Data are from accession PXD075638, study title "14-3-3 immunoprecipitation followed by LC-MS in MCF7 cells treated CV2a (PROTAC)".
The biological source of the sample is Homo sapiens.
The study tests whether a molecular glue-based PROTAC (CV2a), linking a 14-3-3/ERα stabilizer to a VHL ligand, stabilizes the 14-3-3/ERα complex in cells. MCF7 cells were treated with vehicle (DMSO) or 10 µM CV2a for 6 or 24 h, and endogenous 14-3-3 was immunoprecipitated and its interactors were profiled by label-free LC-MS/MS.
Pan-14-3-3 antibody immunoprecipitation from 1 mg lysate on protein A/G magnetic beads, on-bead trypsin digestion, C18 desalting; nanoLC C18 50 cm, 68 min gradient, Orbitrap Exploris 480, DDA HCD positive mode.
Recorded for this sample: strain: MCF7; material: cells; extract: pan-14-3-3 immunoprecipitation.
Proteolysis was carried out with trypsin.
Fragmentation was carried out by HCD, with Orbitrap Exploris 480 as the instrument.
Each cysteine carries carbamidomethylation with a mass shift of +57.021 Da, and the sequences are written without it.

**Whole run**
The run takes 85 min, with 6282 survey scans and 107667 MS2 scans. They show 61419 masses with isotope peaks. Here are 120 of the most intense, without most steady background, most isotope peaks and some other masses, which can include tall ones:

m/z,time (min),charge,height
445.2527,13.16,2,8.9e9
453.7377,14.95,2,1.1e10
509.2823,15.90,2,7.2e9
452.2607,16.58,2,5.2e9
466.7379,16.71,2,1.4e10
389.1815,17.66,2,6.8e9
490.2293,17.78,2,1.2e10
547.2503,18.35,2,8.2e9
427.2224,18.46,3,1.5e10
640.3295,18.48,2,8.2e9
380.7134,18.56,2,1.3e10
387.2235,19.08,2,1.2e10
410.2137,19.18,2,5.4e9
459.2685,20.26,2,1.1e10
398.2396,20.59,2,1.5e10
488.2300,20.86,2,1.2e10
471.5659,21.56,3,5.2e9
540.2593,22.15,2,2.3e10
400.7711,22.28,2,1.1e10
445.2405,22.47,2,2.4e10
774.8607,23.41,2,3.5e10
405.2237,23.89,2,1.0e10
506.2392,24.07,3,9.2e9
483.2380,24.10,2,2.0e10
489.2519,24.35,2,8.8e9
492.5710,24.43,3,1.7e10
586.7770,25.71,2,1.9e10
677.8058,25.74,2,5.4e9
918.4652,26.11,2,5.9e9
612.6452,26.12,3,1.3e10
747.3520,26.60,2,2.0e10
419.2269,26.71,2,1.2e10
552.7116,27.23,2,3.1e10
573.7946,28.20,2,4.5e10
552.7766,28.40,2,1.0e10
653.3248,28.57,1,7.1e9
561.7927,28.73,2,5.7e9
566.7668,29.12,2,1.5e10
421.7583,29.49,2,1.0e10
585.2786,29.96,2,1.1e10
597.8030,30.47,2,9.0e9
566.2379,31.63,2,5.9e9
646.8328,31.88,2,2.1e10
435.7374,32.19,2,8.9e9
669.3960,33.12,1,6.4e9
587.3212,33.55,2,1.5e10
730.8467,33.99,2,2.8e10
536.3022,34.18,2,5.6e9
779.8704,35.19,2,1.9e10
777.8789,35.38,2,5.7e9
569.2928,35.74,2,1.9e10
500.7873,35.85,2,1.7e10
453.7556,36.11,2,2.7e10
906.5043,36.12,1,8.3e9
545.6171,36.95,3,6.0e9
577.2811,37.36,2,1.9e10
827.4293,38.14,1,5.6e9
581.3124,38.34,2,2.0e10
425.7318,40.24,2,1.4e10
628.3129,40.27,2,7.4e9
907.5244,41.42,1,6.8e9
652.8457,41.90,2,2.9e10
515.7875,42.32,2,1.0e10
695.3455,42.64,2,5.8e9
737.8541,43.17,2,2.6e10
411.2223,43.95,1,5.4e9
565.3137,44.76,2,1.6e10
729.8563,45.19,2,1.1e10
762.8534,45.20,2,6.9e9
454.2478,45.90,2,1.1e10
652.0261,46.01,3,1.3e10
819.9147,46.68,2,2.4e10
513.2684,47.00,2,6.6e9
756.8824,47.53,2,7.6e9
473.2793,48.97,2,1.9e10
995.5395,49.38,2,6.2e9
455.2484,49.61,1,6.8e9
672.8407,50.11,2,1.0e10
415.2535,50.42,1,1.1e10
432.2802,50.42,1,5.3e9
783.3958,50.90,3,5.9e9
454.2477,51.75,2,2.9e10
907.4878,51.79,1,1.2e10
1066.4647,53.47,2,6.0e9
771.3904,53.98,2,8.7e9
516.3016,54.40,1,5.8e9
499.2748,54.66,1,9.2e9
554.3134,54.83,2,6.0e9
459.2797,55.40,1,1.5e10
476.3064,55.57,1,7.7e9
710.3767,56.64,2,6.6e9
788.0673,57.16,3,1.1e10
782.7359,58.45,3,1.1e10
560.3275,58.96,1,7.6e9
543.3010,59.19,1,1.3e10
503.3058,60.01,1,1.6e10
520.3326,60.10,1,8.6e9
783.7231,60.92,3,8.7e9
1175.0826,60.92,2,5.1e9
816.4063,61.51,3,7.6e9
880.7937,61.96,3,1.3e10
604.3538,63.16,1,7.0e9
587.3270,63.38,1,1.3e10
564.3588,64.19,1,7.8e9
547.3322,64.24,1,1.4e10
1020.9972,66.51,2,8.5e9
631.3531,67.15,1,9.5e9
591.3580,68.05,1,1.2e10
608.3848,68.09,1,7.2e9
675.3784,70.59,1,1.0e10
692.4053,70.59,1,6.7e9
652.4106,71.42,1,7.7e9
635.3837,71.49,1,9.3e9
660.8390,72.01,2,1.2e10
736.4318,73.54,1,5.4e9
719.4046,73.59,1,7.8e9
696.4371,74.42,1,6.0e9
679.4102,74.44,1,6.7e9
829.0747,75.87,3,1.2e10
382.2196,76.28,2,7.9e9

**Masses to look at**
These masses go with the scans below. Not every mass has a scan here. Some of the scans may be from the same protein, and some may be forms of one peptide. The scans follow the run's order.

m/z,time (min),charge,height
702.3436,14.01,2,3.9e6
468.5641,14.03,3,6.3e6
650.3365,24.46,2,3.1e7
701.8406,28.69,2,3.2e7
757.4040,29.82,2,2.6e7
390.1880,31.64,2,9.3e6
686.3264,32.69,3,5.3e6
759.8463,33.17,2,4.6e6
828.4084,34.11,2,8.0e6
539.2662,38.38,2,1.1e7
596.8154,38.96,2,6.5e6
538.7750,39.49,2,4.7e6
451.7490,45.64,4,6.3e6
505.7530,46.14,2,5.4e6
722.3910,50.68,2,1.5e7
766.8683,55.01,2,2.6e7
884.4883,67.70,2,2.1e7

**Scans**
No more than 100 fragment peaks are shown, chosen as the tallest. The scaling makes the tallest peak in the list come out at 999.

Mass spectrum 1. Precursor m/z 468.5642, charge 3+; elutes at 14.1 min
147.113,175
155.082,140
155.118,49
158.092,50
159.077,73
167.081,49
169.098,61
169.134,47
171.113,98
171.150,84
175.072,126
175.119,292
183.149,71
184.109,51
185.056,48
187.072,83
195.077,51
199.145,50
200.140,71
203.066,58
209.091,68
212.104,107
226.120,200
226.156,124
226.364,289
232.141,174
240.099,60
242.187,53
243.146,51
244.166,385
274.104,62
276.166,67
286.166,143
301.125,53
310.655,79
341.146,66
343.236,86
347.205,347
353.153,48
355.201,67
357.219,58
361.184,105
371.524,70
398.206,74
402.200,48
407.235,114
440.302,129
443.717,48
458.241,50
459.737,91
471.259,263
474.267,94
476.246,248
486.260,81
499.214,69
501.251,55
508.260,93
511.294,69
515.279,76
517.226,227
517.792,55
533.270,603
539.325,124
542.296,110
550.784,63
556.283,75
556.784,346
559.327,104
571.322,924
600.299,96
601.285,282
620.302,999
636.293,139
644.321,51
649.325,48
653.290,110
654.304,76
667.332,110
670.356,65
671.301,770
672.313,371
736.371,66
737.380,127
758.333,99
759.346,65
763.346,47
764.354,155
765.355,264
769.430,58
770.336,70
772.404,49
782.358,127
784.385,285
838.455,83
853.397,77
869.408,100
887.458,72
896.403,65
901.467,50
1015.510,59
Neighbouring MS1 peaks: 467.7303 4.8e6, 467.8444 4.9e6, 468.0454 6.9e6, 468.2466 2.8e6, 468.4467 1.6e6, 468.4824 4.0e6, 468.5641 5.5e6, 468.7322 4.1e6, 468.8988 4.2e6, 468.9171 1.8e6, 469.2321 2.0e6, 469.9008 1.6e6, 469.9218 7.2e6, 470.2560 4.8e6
Peak annotations: y1-NH3 at 158.092 | a2 at 175.072 | y1 at 175.119 | b2-H2O at 185.056 | b2 at 203.066 | b3 at 274.104 | y2 at 276.166 | y6++ at 310.655 | y3 at 347.205 | internal PGIS at 355.201 | internal KDPG at 398.206 | b4 at 402.200 | y4-H2O at 458.241 | y4 at 476.246 | b5-H2O at 499.214 | b5 at 517.226 | y5 at 533.270 | y11-H2O++ at 556.784 | y6 at 620.302 | b7-H2O at 653.290 | b7 at 671.301 | b8 at 784.385 | y9 at 887.458
Proposed peptide: DSAKDPGISGEATR - confident
From: Serine/threonine-protein kinase MRCK gamma (CDC42BPG, Q6DT37)

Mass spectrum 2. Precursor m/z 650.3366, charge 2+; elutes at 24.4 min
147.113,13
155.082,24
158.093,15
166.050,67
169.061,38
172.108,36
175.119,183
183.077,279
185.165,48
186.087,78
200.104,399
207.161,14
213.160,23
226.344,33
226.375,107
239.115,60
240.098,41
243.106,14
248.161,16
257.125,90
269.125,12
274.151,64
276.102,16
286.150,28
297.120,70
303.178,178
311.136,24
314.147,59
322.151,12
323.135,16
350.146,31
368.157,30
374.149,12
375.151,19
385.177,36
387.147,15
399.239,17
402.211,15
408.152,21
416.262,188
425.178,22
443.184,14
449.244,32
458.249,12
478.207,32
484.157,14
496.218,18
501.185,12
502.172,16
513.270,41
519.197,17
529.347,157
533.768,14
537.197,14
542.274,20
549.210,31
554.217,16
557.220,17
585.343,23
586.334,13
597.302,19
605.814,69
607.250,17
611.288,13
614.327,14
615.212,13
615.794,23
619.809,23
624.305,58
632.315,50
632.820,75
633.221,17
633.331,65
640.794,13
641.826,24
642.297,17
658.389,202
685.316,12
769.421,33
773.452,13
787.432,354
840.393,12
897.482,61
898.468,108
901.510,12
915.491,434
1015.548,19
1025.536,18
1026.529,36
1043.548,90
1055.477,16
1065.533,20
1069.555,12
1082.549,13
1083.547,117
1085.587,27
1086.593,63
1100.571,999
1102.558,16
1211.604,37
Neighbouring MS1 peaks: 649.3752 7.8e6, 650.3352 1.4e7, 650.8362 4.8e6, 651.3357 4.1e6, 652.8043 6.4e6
Peak annotations: y1-NH3 at 158.093 | a2 at 172.108 | y1 at 175.119 | b2-NH3 at 183.077 | internal QG at 186.087 | b2 at 200.104 | b3-H2O at 239.115 | b3-NH3 at 240.098 | b3 at 257.125 | y2-NH3 at 286.150 | y2 at 303.178 | internal QGQ at 314.147 | b4-NH3 at 368.157 | y3-NH3 at 399.239 | y3 at 416.262 | y7-H2O++ at 449.244 | y7++ at 458.249 | b5-NH3 at 496.218 | y8-H2O++ at 513.270 | y4 at 529.347 | y9-NH3++ at 542.274 | y10-H2O++ at 605.814 | parent-NH3++ at 641.826 | y5 at 658.389 | y6-H2O at 769.421 | y6 at 787.432 | y7-H2O at 897.482 | y7-NH3 at 898.468 | y7 at 915.491 | y8-H2O at 1025.536 | y8-NH3 at 1026.529 | y8 at 1043.548 | y9-NH3 at 1083.547 | y9 at 1100.571 | y10-NH3 at 1211.604
Proposed peptide: AQGQQEELLQR - confident
From: Serine/threonine-protein kinase MRCK gamma (CDC42BPG, Q6DT37)

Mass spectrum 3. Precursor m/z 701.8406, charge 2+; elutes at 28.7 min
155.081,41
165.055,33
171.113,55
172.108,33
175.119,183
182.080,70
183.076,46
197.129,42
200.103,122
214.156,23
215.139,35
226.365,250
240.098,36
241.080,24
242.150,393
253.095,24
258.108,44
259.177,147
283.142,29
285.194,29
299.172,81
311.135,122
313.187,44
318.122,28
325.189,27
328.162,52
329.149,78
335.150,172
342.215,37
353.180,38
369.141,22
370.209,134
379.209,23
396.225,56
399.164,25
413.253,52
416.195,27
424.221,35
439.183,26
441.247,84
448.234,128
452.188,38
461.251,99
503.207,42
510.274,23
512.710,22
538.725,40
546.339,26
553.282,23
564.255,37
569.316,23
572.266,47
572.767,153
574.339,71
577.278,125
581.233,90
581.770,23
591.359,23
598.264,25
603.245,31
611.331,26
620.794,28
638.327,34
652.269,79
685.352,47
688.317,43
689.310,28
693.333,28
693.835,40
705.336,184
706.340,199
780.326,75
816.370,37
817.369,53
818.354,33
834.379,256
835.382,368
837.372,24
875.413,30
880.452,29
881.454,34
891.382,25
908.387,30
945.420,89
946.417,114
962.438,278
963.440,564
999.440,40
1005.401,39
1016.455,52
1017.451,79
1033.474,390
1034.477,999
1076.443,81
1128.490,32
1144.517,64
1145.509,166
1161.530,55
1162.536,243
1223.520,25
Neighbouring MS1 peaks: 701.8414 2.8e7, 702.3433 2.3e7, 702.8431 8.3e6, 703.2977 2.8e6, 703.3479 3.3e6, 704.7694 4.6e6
Peak annotations: y1 at 175.119 | a3 at 214.156 | b3 at 242.150 | internal GLQ at 299.172 | internal LQA at 313.187 | y2-NH3 at 318.122 | internal QAQ at 328.162 | y2 at 335.150 | a4 at 342.215 | b4-NH3 at 353.180 | b4 at 370.209 | a5 at 413.253 | b5-NH3 at 424.221 | b5 at 441.247 | y3 at 448.234 | y9-H2O++ at 572.266 | y4 at 577.278 | parent-NH3++ at 693.333 | parent-NH3++ 13C at 693.835 | y5 at 705.336 | y6-H2O at 816.370 | y6 at 834.379 | y7-NH3 at 945.420 | y7 at 962.438 | y8-NH3 at 1016.455 | y8 at 1033.474 | y9-NH3 at 1144.517 | y9 at 1161.530
Proposed peptide: AGLQAQEQELCR - confident
From: Serine/threonine-protein kinase MRCK gamma (CDC42BPG, Q6DT37)

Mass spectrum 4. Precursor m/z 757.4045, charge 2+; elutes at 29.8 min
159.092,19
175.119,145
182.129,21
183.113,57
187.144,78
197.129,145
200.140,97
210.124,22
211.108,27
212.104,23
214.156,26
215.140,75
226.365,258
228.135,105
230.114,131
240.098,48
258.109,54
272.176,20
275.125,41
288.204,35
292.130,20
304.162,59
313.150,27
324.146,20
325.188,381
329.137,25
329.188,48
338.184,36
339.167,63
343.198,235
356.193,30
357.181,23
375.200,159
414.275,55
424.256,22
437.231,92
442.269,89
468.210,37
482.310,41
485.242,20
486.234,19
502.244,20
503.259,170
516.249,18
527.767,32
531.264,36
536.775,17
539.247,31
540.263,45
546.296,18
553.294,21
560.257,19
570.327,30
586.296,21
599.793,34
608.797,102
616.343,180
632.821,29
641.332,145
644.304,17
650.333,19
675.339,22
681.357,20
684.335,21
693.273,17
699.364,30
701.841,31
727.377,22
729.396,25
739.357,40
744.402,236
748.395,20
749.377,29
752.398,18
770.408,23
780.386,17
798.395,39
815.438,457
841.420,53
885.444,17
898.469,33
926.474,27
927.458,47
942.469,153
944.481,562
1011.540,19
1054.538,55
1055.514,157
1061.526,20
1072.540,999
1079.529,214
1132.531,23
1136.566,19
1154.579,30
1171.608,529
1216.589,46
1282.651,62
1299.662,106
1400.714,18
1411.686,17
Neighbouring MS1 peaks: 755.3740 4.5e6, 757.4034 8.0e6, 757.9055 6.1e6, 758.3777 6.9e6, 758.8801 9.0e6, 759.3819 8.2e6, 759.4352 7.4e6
Peak annotations: y1 at 175.119 | a2 at 187.144 | b2-H2O at 197.129 | internal QV-CO at 200.140 | internal TQ-H2O at 212.104 | b2 at 215.140 | internal QV at 228.135 | internal TQ at 230.114 | internal QE-H2O at 240.098 | internal QE at 258.109 | y2 at 304.162 | b3-H2O at 325.188 | b3 at 343.198 | internal QVQ at 356.193 | y3 at 375.200 | a4 at 414.275 | b4-H2O at 424.256 | b4 at 442.269 | y4-NH3 at 486.234 | y4 at 503.259 | y9-H2O++ at 527.767 | y9++ at 536.775 | b5-NH3 at 553.294 | b5 at 570.327 | y5 at 616.343 | y11-H2O++ at 641.332 | y11++ at 650.333 | b6-H2O at 681.357 | b6 at 699.364 | y6-NH3 at 727.377 | y6 at 744.402 | parent-H2O++ at 748.395 | b7-H2O at 752.398 | b7 at 770.408 | y7 at 815.438 | b8 at 898.469 | y8-H2O at 926.474 | y8-NH3 at 927.458 | y8 at 944.481 | b9 at 1011.540 | y9-H2O at 1054.538 | y9-NH3 at 1055.514 | y9 at 1072.540 | y10-NH3 at 1154.579 | y10 at 1171.608 | y11-NH3 at 1282.651 | y11 at 1299.662 | y12 at 1400.714
Proposed peptide: LTQVQEAQLQAER - confident
From: Serine/threonine-protein kinase MRCK gamma (CDC42BPG, Q6DT37)

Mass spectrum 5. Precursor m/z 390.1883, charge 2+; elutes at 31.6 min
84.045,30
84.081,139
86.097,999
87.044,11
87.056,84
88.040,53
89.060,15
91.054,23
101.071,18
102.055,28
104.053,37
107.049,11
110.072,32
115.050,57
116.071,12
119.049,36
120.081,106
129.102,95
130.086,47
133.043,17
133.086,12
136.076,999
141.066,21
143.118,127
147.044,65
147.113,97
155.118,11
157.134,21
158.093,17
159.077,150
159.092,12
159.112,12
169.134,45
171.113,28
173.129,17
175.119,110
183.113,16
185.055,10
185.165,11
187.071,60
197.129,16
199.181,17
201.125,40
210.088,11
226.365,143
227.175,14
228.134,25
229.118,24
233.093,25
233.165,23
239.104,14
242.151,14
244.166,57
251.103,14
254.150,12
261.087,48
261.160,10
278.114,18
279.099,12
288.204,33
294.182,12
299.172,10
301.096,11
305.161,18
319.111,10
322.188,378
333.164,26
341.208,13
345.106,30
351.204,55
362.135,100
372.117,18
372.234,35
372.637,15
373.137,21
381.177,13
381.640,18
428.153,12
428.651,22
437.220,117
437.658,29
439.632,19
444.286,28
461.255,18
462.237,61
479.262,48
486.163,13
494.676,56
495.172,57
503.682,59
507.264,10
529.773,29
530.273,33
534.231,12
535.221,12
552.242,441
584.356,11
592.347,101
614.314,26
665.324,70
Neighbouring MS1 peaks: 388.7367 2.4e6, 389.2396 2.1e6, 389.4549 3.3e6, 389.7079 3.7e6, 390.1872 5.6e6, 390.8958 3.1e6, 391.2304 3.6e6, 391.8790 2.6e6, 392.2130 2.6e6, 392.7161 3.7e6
Peak annotations: immonium L/I at 86.097 | a2 at 87.056 | immonium D at 88.040 | b2 at 115.050 | immonium F at 120.081 | y1-NH3 at 158.093 | y1 at 175.119 | b3 at 228.134 | y2-NH3 at 305.161 | y2 at 322.188 | y5++ at 333.164 | y4-H2O at 534.231 | y4-NH3 at 535.221 | y4 at 552.242 | y5 at 665.324
Proposed peptide: GGLDDFR - confident
From: Serine/threonine-protein kinase MRCK gamma (CDC42BPG, Q6DT37)

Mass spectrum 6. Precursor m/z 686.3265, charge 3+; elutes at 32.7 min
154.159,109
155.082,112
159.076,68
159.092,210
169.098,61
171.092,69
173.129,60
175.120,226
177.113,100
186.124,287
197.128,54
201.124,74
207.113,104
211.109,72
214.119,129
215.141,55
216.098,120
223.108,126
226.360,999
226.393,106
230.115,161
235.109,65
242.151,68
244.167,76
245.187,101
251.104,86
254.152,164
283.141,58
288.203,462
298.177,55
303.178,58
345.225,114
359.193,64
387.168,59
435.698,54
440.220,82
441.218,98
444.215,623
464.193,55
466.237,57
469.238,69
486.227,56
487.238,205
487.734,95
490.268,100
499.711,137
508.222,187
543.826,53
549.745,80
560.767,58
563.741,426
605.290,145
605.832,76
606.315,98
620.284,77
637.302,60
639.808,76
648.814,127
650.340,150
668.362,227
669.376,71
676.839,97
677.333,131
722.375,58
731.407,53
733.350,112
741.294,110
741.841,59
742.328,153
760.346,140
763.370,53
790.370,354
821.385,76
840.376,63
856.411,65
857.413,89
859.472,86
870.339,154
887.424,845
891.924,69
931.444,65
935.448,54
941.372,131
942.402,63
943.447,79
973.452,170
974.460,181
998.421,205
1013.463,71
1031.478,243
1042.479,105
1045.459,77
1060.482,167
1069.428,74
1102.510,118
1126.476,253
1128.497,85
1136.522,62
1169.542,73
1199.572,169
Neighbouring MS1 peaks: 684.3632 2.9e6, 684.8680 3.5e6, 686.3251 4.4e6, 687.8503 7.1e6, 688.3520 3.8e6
Peak annotations: b2 at 159.076 | y1 at 175.120 | internal AGS at 216.098 | a3 at 244.167 | b3-H2O at 254.152 | internal PGQ at 283.141 | y2 at 288.203 | b4 at 359.193 | y8-NH3++ at 435.698 | y8++ at 444.215 | b5-H2O at 469.238 | y9++ at 487.734 | y4 at 490.268 | y5 at 605.290 | y13-H2O++ at 639.808 | y13++ at 648.814 | y14++ at 677.333 | y6 at 733.350 | b8-H2O at 742.328 | b8 at 760.346 | y7 at 790.370 | b9-NH3 at 840.376 | b9 at 857.413 | y8 at 887.424 | y9 at 974.460 | y10-H2O at 1013.463 | y10 at 1031.478 | y11 at 1102.510 | b13 at 1169.542 | y12 at 1199.572
Proposed peptide: ASLSQTDGPPAGSPGQDSDLR isolated at M+1 - confident
From: Serine/threonine-protein kinase MRCK gamma (CDC42BPG, Q6DT37)

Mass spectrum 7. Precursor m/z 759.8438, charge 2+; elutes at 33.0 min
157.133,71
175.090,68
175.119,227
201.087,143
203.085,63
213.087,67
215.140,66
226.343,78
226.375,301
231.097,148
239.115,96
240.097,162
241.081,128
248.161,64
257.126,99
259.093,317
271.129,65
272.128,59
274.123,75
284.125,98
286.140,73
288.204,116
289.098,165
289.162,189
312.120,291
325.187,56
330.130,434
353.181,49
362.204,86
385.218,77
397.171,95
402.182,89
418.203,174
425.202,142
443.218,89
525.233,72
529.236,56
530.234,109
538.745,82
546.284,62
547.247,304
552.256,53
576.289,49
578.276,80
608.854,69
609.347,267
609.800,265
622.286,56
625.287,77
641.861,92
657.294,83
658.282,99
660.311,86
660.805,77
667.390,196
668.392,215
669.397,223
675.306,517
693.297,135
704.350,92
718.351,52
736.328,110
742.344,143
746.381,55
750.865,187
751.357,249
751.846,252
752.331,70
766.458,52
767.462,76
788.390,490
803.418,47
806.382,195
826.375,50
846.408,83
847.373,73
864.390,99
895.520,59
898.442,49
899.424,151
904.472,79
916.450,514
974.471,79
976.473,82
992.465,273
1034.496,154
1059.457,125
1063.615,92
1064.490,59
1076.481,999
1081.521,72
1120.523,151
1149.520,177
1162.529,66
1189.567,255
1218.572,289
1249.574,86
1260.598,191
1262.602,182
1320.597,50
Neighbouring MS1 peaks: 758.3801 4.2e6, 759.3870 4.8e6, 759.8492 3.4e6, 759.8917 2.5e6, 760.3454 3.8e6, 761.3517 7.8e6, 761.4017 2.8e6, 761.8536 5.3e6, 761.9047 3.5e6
Peak annotations: y1 at 175.119 | internal EA at 201.087 | a2 at 231.097 | b2-H2O at 241.081 | b2 at 259.093 | internal LC at 274.123 | internal CQ at 289.098 | y2 at 289.162 | b3-H2O at 312.120 | b3 at 330.130 | internal LCQ at 402.182 | y3 at 418.203 | b4-H2O at 425.202 | b4 at 443.218 | y4-H2O at 529.236 | y8-NH3++ at 530.234 | y8++ at 538.745 | y4 at 547.247 | y10-NH3++ at 622.286 | y5-H2O at 657.294 | y5-NH3 at 658.282 | y5 at 675.306 | y6 at 788.390 | b7-H2O at 826.375 | y7-H2O at 898.442 | y7-NH3 at 899.424 | y7 at 916.450 | y8-NH3 at 1059.457 | y8 at 1076.481 | y9 at 1189.567 | y10 at 1260.598
Proposed peptide: EEALCQLQEENR - confident
From: Serine/threonine-protein kinase MRCK gamma (CDC42BPG, Q6DT37)

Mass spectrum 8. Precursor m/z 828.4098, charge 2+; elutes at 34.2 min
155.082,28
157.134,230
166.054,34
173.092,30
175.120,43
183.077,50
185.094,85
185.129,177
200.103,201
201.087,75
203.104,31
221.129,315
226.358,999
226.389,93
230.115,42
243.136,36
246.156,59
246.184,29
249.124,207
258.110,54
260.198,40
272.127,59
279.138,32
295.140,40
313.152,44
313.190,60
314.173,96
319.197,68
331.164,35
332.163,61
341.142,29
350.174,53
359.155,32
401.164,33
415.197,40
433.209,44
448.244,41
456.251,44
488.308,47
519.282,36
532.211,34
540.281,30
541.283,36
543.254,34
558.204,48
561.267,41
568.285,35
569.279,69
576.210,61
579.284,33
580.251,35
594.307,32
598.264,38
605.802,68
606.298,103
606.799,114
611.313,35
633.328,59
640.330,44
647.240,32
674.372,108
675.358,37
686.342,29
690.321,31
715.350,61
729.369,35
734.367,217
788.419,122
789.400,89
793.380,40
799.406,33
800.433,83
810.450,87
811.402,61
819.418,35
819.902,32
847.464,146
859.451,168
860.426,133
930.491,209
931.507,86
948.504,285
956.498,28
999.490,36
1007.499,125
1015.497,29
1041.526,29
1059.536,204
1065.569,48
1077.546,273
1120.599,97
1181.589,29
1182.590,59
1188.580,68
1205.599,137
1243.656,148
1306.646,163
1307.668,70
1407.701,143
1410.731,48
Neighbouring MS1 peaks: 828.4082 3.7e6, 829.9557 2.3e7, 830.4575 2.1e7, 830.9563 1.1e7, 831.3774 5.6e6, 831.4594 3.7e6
Peak annotations: a2 at 221.129 | b2 at 249.124 | internal TTQ-H2O at 313.152 | y3 at 319.197 | internal TTQ at 331.164 | b3-H2O at 332.163 | b3 at 350.174 | internal TQE at 359.155 | b4-H2O at 433.209 | y4 at 448.244 | y5 at 519.282 | b5-H2O at 561.267 | b5 at 579.284 | y11-H2O++ at 594.307 | y6 at 633.328 | b6-H2O at 690.321 | y7 at 734.367 | parent-H2O++ at 819.418 | parent-NH3++ at 819.902 | y8 at 847.464 | y9-H2O at 930.491 | y9 at 948.504 | y10-H2O at 1059.536 | y10 at 1077.546 | y11-NH3 at 1188.580 | y11 at 1205.599 | y12 at 1306.646 | y13 at 1407.701
Proposed peptide: TFTTQETITNAETAK - confident
From: Glucose-6-phosphate isomerase (GPI, P06744)

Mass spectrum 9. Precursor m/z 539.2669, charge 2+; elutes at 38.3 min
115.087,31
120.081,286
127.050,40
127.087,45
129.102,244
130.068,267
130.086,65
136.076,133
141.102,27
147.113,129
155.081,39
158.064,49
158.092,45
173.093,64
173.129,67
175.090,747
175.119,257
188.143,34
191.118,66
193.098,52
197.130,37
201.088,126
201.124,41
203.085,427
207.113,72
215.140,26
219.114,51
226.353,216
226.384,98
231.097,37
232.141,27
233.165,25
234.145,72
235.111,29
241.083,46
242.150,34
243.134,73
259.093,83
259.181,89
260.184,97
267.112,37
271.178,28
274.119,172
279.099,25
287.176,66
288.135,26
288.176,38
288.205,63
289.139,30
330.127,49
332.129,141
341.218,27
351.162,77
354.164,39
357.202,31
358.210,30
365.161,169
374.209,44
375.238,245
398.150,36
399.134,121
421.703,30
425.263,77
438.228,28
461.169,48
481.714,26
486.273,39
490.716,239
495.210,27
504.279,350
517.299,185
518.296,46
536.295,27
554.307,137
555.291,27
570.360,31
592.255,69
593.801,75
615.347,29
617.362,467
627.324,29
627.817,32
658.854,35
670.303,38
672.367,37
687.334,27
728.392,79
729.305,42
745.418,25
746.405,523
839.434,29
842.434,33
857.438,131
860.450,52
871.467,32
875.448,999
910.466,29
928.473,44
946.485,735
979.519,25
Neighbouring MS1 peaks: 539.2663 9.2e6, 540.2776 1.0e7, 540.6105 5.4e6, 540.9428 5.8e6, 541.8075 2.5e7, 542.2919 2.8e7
Peak annotations: y1-NH3 at 158.092 | internal AE-CO at 173.093 | internal SL-CO at 173.129 | a2 at 175.090 | y1 at 175.119 | internal AE at 201.088 | internal SL at 201.124 | b2 at 203.085 | internal EL-CO at 215.140 | internal EE-CO at 231.097 | internal EE-H2O at 241.083 | internal EL at 243.134 | internal EE at 259.093 | y2-NH3 at 271.178 | y2 at 288.205 | internal AEE at 330.127 | b3 at 332.129 | y3-NH3 at 358.210 | y3 at 375.238 | y7++ at 438.228 | b4 at 461.169 | y4-H2O at 486.273 | y4 at 504.279 | y5 at 617.362 | y6-H2O at 728.392 | y6 at 746.405 | y7-H2O at 857.438 | y7 at 875.448 | y8-H2O at 928.473 | y8 at 946.485
Proposed peptide: MAEELESLR - confident
From: Serine/threonine-protein kinase MRCK gamma (CDC42BPG, Q6DT37)

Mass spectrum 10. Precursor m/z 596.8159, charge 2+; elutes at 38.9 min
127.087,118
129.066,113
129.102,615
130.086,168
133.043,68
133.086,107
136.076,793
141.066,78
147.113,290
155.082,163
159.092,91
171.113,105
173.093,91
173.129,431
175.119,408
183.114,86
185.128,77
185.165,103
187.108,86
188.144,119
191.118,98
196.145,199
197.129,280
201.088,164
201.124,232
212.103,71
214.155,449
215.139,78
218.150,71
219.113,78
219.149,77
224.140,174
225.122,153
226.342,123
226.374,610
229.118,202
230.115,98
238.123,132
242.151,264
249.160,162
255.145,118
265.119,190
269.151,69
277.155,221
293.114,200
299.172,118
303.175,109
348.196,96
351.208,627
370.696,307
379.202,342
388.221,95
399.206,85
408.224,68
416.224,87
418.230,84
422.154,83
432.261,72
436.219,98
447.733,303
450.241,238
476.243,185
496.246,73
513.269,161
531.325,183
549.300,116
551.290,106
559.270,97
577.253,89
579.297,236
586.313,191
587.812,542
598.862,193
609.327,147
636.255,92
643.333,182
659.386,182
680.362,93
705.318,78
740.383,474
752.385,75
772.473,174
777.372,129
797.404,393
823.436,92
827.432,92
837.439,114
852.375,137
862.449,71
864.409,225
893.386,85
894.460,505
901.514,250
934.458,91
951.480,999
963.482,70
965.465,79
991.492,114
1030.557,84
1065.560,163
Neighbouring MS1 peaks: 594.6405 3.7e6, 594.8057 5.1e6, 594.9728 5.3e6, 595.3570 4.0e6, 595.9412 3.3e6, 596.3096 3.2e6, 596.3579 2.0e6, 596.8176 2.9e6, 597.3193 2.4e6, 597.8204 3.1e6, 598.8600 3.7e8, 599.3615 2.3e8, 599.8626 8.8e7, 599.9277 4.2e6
Peak annotations: immonium W at 159.092 | y1 at 175.119 | internal GPG at 212.103 | a2 at 214.155 | b2-H2O at 224.140 | b2-NH3 at 225.122 | b2 at 242.151 | b3 at 299.172 | y2 at 303.175 | y6++ at 370.696 | b4-NH3 at 379.202 | y7++ at 399.206 | b5-NH3 at 436.219 | y8++ at 447.733 | y9++ at 476.243 | y4 at 586.313 | parent-H2O++ at 587.812 | y5 at 643.333 | y6 at 740.383 | y7 at 797.404 | y8 at 894.460 | y9-NH3 at 934.458 | y9 at 951.480
Proposed peptide: QLGPGPGPWQR - confident
From: Serine/threonine-protein kinase MRCK gamma (CDC42BPG, Q6DT37)

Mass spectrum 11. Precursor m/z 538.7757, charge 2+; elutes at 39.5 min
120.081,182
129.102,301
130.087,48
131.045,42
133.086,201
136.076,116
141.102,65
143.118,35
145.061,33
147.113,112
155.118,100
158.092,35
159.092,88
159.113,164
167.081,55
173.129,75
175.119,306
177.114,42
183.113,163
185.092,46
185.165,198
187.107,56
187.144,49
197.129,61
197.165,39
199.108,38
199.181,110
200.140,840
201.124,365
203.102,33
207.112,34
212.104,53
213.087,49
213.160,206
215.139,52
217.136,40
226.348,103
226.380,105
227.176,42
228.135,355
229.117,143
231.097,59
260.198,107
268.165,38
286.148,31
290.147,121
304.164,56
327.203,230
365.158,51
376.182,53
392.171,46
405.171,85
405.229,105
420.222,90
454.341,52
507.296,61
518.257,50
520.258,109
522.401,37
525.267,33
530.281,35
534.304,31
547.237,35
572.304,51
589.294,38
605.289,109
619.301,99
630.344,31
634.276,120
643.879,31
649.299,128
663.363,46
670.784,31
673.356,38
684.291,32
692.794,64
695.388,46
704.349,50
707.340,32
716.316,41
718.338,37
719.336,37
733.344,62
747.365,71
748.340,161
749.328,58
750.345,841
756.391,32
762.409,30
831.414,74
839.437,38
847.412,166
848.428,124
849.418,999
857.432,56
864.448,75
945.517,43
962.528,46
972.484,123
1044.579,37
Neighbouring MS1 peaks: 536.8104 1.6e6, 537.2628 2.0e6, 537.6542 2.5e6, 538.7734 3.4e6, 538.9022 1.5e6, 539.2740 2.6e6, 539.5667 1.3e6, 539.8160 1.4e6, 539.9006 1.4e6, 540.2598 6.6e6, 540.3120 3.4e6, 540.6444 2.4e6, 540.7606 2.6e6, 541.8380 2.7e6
Peak annotations: y1-NH3 at 158.092 | y1 at 175.119 | a2 at 200.140 | b2 at 228.135 | b3 at 327.203 | y3 at 405.229 | y4 at 520.258 | y5 at 649.299 | y6 at 750.345 | y7 at 849.418
Proposed peptide: NLVTEDVMR - probable
From: Glucose-6-phosphate isomerase (GPI, P06744)

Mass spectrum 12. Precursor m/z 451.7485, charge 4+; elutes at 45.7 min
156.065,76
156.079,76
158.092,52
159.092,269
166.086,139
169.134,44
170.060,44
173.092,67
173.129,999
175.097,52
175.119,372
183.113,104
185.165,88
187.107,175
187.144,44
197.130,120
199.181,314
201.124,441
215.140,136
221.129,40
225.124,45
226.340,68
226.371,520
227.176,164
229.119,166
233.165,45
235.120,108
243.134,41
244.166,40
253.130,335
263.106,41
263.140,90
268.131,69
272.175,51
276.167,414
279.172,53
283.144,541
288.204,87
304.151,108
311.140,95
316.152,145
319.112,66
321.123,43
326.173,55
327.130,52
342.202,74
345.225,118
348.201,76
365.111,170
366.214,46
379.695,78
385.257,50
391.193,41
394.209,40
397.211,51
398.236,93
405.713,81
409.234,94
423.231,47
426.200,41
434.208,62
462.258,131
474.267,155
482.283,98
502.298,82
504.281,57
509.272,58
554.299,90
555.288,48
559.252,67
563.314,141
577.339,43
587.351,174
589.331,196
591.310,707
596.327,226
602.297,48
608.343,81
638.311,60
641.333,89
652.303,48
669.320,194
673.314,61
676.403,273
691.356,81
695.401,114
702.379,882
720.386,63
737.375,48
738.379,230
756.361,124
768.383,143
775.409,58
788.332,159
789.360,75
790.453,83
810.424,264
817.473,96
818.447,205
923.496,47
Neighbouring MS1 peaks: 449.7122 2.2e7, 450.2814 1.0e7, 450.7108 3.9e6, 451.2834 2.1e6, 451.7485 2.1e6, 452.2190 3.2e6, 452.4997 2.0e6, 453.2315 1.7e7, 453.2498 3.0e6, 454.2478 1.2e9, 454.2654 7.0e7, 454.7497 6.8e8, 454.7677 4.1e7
Peak annotations: y1-NH3 at 158.092 | y1 at 175.119 | a2 at 187.107 | y2 at 288.204 | b3-NH3 at 326.173 | y6++ at 348.201 | y7++ at 405.713 | b4-NH3 at 423.231 | y8++ at 462.258 | y4 at 482.283 | b5 at 555.288 | y5 at 596.327 | b6-NH3 at 652.303 | b6 at 669.320 | y6 at 695.401 | b7 at 768.383 | y7 at 810.424 | y8 at 923.496
Proposed peptide: DVKPDNVLLDVNGHIR - confident
From: Serine/threonine-protein kinase MRCK gamma (CDC42BPG, Q6DT37)

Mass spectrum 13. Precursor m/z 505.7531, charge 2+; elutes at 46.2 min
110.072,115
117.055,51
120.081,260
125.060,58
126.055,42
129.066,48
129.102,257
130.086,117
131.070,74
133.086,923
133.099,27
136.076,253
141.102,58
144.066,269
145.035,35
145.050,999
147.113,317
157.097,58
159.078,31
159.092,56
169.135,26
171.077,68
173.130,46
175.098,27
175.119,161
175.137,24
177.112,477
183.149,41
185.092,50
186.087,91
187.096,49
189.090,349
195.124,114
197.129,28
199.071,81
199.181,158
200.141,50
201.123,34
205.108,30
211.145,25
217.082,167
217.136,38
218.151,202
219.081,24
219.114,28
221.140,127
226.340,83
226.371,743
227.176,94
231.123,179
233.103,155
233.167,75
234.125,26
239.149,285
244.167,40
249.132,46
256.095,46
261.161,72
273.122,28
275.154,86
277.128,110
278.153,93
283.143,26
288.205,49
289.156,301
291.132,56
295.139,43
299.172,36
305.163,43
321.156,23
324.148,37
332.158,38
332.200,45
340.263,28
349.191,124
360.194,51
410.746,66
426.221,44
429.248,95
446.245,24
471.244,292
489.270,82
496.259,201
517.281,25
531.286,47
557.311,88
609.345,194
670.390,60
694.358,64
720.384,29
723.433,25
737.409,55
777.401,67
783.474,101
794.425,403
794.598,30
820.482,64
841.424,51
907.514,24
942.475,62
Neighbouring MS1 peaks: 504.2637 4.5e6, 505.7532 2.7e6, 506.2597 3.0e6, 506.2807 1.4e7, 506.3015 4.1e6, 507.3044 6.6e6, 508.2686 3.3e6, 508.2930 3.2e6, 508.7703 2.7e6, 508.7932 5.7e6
Peak annotations: immonium F at 120.081 | y1-H2O at 129.102 | y1-NH3 at 130.086 | y1 at 147.113 | a2 at 189.090 | b2-H2O at 199.071 | b2 at 217.082 | b3-H2O at 256.095 | y2 at 278.153 | internal GQI at 299.172 | internal IFA at 332.200 | y3 at 349.191 | y4 at 496.259 | y5 at 609.345 | y6-NH3 at 720.384 | y6 at 737.409 | y7-NH3 at 777.401 | y7 at 794.425
Proposed peptide: DTGQIFAMK - confident
From: Serine/threonine-protein kinase MRCK gamma (CDC42BPG, Q6DT37)

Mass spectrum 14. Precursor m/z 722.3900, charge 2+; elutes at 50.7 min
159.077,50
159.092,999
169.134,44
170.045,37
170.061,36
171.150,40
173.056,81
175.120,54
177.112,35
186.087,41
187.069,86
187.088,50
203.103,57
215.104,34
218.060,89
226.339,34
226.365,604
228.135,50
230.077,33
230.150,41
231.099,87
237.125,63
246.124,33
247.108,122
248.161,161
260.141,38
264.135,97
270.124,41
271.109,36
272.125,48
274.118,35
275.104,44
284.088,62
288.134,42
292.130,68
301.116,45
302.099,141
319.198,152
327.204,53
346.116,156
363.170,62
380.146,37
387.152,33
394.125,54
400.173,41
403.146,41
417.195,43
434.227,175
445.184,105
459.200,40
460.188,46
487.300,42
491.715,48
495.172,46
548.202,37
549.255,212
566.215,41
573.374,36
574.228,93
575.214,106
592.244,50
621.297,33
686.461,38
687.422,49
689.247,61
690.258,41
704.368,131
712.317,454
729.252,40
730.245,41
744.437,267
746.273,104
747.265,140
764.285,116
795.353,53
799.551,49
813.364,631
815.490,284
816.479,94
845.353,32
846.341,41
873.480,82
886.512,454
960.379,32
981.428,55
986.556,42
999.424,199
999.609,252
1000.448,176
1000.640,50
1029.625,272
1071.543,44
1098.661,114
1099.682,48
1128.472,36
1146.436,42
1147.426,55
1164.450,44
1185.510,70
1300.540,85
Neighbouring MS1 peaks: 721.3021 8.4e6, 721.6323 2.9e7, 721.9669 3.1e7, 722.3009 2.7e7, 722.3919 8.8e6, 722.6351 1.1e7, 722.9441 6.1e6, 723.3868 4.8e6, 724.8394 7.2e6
Peak annotations: y1 at 175.120 | b2 at 218.060 | b3 at 346.116 | a4 at 417.195 | b4 at 445.184 | y4 at 487.300 | y6 at 687.422 | y7 at 744.437 | y8 at 815.490 | y9 at 886.512 | y10 at 999.609 | y11 at 1098.661
Proposed peptide: GCQVLAAGSILQAR - confident
From: Serine/threonine-protein kinase MRCK gamma (CDC42BPG, Q6DT37)

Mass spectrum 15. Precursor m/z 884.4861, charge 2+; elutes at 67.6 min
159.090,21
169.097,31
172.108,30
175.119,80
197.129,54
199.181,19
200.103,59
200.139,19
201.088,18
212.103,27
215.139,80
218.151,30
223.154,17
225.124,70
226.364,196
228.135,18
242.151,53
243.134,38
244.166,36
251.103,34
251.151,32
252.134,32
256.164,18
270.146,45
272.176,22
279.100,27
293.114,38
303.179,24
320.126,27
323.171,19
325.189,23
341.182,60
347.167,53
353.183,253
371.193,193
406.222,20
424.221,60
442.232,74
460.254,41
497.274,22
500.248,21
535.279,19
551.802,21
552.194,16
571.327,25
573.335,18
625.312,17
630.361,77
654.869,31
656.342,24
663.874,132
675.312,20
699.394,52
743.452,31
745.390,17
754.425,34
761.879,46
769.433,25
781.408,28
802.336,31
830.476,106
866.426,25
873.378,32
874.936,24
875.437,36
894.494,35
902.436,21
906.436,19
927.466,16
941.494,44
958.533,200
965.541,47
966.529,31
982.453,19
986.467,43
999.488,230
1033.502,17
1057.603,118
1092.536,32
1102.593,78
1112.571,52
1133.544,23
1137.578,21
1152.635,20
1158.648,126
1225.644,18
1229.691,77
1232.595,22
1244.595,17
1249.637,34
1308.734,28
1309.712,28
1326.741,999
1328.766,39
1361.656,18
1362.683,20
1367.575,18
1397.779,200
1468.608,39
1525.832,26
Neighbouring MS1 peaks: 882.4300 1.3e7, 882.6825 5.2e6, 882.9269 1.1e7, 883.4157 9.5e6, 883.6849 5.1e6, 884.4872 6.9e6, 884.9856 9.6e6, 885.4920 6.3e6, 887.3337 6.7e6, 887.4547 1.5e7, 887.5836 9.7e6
Peak annotations: internal AP at 169.097 | internal QA-CO at 172.108 | y1 at 175.119 | internal QA at 200.103 | internal VQ-CO at 200.139 | a2 at 215.139 | b2-H2O at 225.124 | internal VQ at 228.135 | internal LQ at 242.151 | b2 at 243.134 | internal PAT-H2O at 252.134 | internal PAT at 270.146 | internal APAT at 341.182 | y3 at 347.167 | b3-H2O at 353.183 | b3 at 371.193 | b4-H2O at 424.221 | b4 at 442.232 | y4 at 460.254 | internal PATVQ at 497.274 | y5 at 573.335 | y6 at 630.361 | y13-H2O++ at 654.869 | y13++ at 663.874 | y14++ at 699.394 | y7 at 743.452 | y15-H2O++ at 754.425 | y8 at 830.476 | y9 at 958.533 | y10 at 1057.603 | y11 at 1158.648 | y12 at 1229.691 | b13 at 1308.734 | y13-NH3 at 1309.712 | y13 at 1326.741 | y14 at 1397.779 | y15 at 1525.832
Proposed peptide: ELQAPATVQSLGLLGDR - confident
From: Serine/threonine-protein kinase MRCK gamma (CDC42BPG, Q6DT37)

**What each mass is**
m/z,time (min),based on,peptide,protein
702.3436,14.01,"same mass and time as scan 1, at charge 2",DSAKDPGISGEATR,CDC42BPG
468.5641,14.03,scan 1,DSAKDPGISGEATR,CDC42BPG
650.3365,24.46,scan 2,AQGQQEELLQR,CDC42BPG
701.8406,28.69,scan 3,AGLQAQEQELCR,CDC42BPG
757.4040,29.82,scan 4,LTQVQEAQLQAER,CDC42BPG
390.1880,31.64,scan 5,GGLDDFR,CDC42BPG
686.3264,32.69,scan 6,ASLSQTDGPPAGSPGQDSDLR isolated at M+1,CDC42BPG
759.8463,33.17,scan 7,EEALCQLQEENR,CDC42BPG
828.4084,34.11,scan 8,TFTTQETITNAETAK,GPI
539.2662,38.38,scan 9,MAEELESLR,CDC42BPG
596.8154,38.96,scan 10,QLGPGPGPWQR,CDC42BPG
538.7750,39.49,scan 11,NLVTEDVMR,GPI
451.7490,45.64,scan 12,DVKPDNVLLDVNGHIR,CDC42BPG
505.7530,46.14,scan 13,DTGQIFAMK,CDC42BPG
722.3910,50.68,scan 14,GCQVLAAGSILQAR,CDC42BPG
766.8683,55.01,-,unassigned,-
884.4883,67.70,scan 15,ELQAPATVQSLGLLGDR,CDC42BPG

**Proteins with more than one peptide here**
- Scans 1, 2, 3, 4, 5, 6, 7, 9, 10, 12, 13, 14 and 15: 13 peptides of Serine/threonine-protein kinase MRCK gamma (CDC42BPG, Q6DT37). These scans cover residues 92-100, 195-210, 326-332, 468-488, 503-525, 632-643, 705-713, 763-775, 824-837, 1178-1191, 1207-1217 and 1221-1237 of its 1551 residues.
- Scans 8 and 11: 2 peptides of Glucose-6-phosphate isomerase (GPI, P06744). These scans cover residues 58-66 and 212-226 of its 558 residues.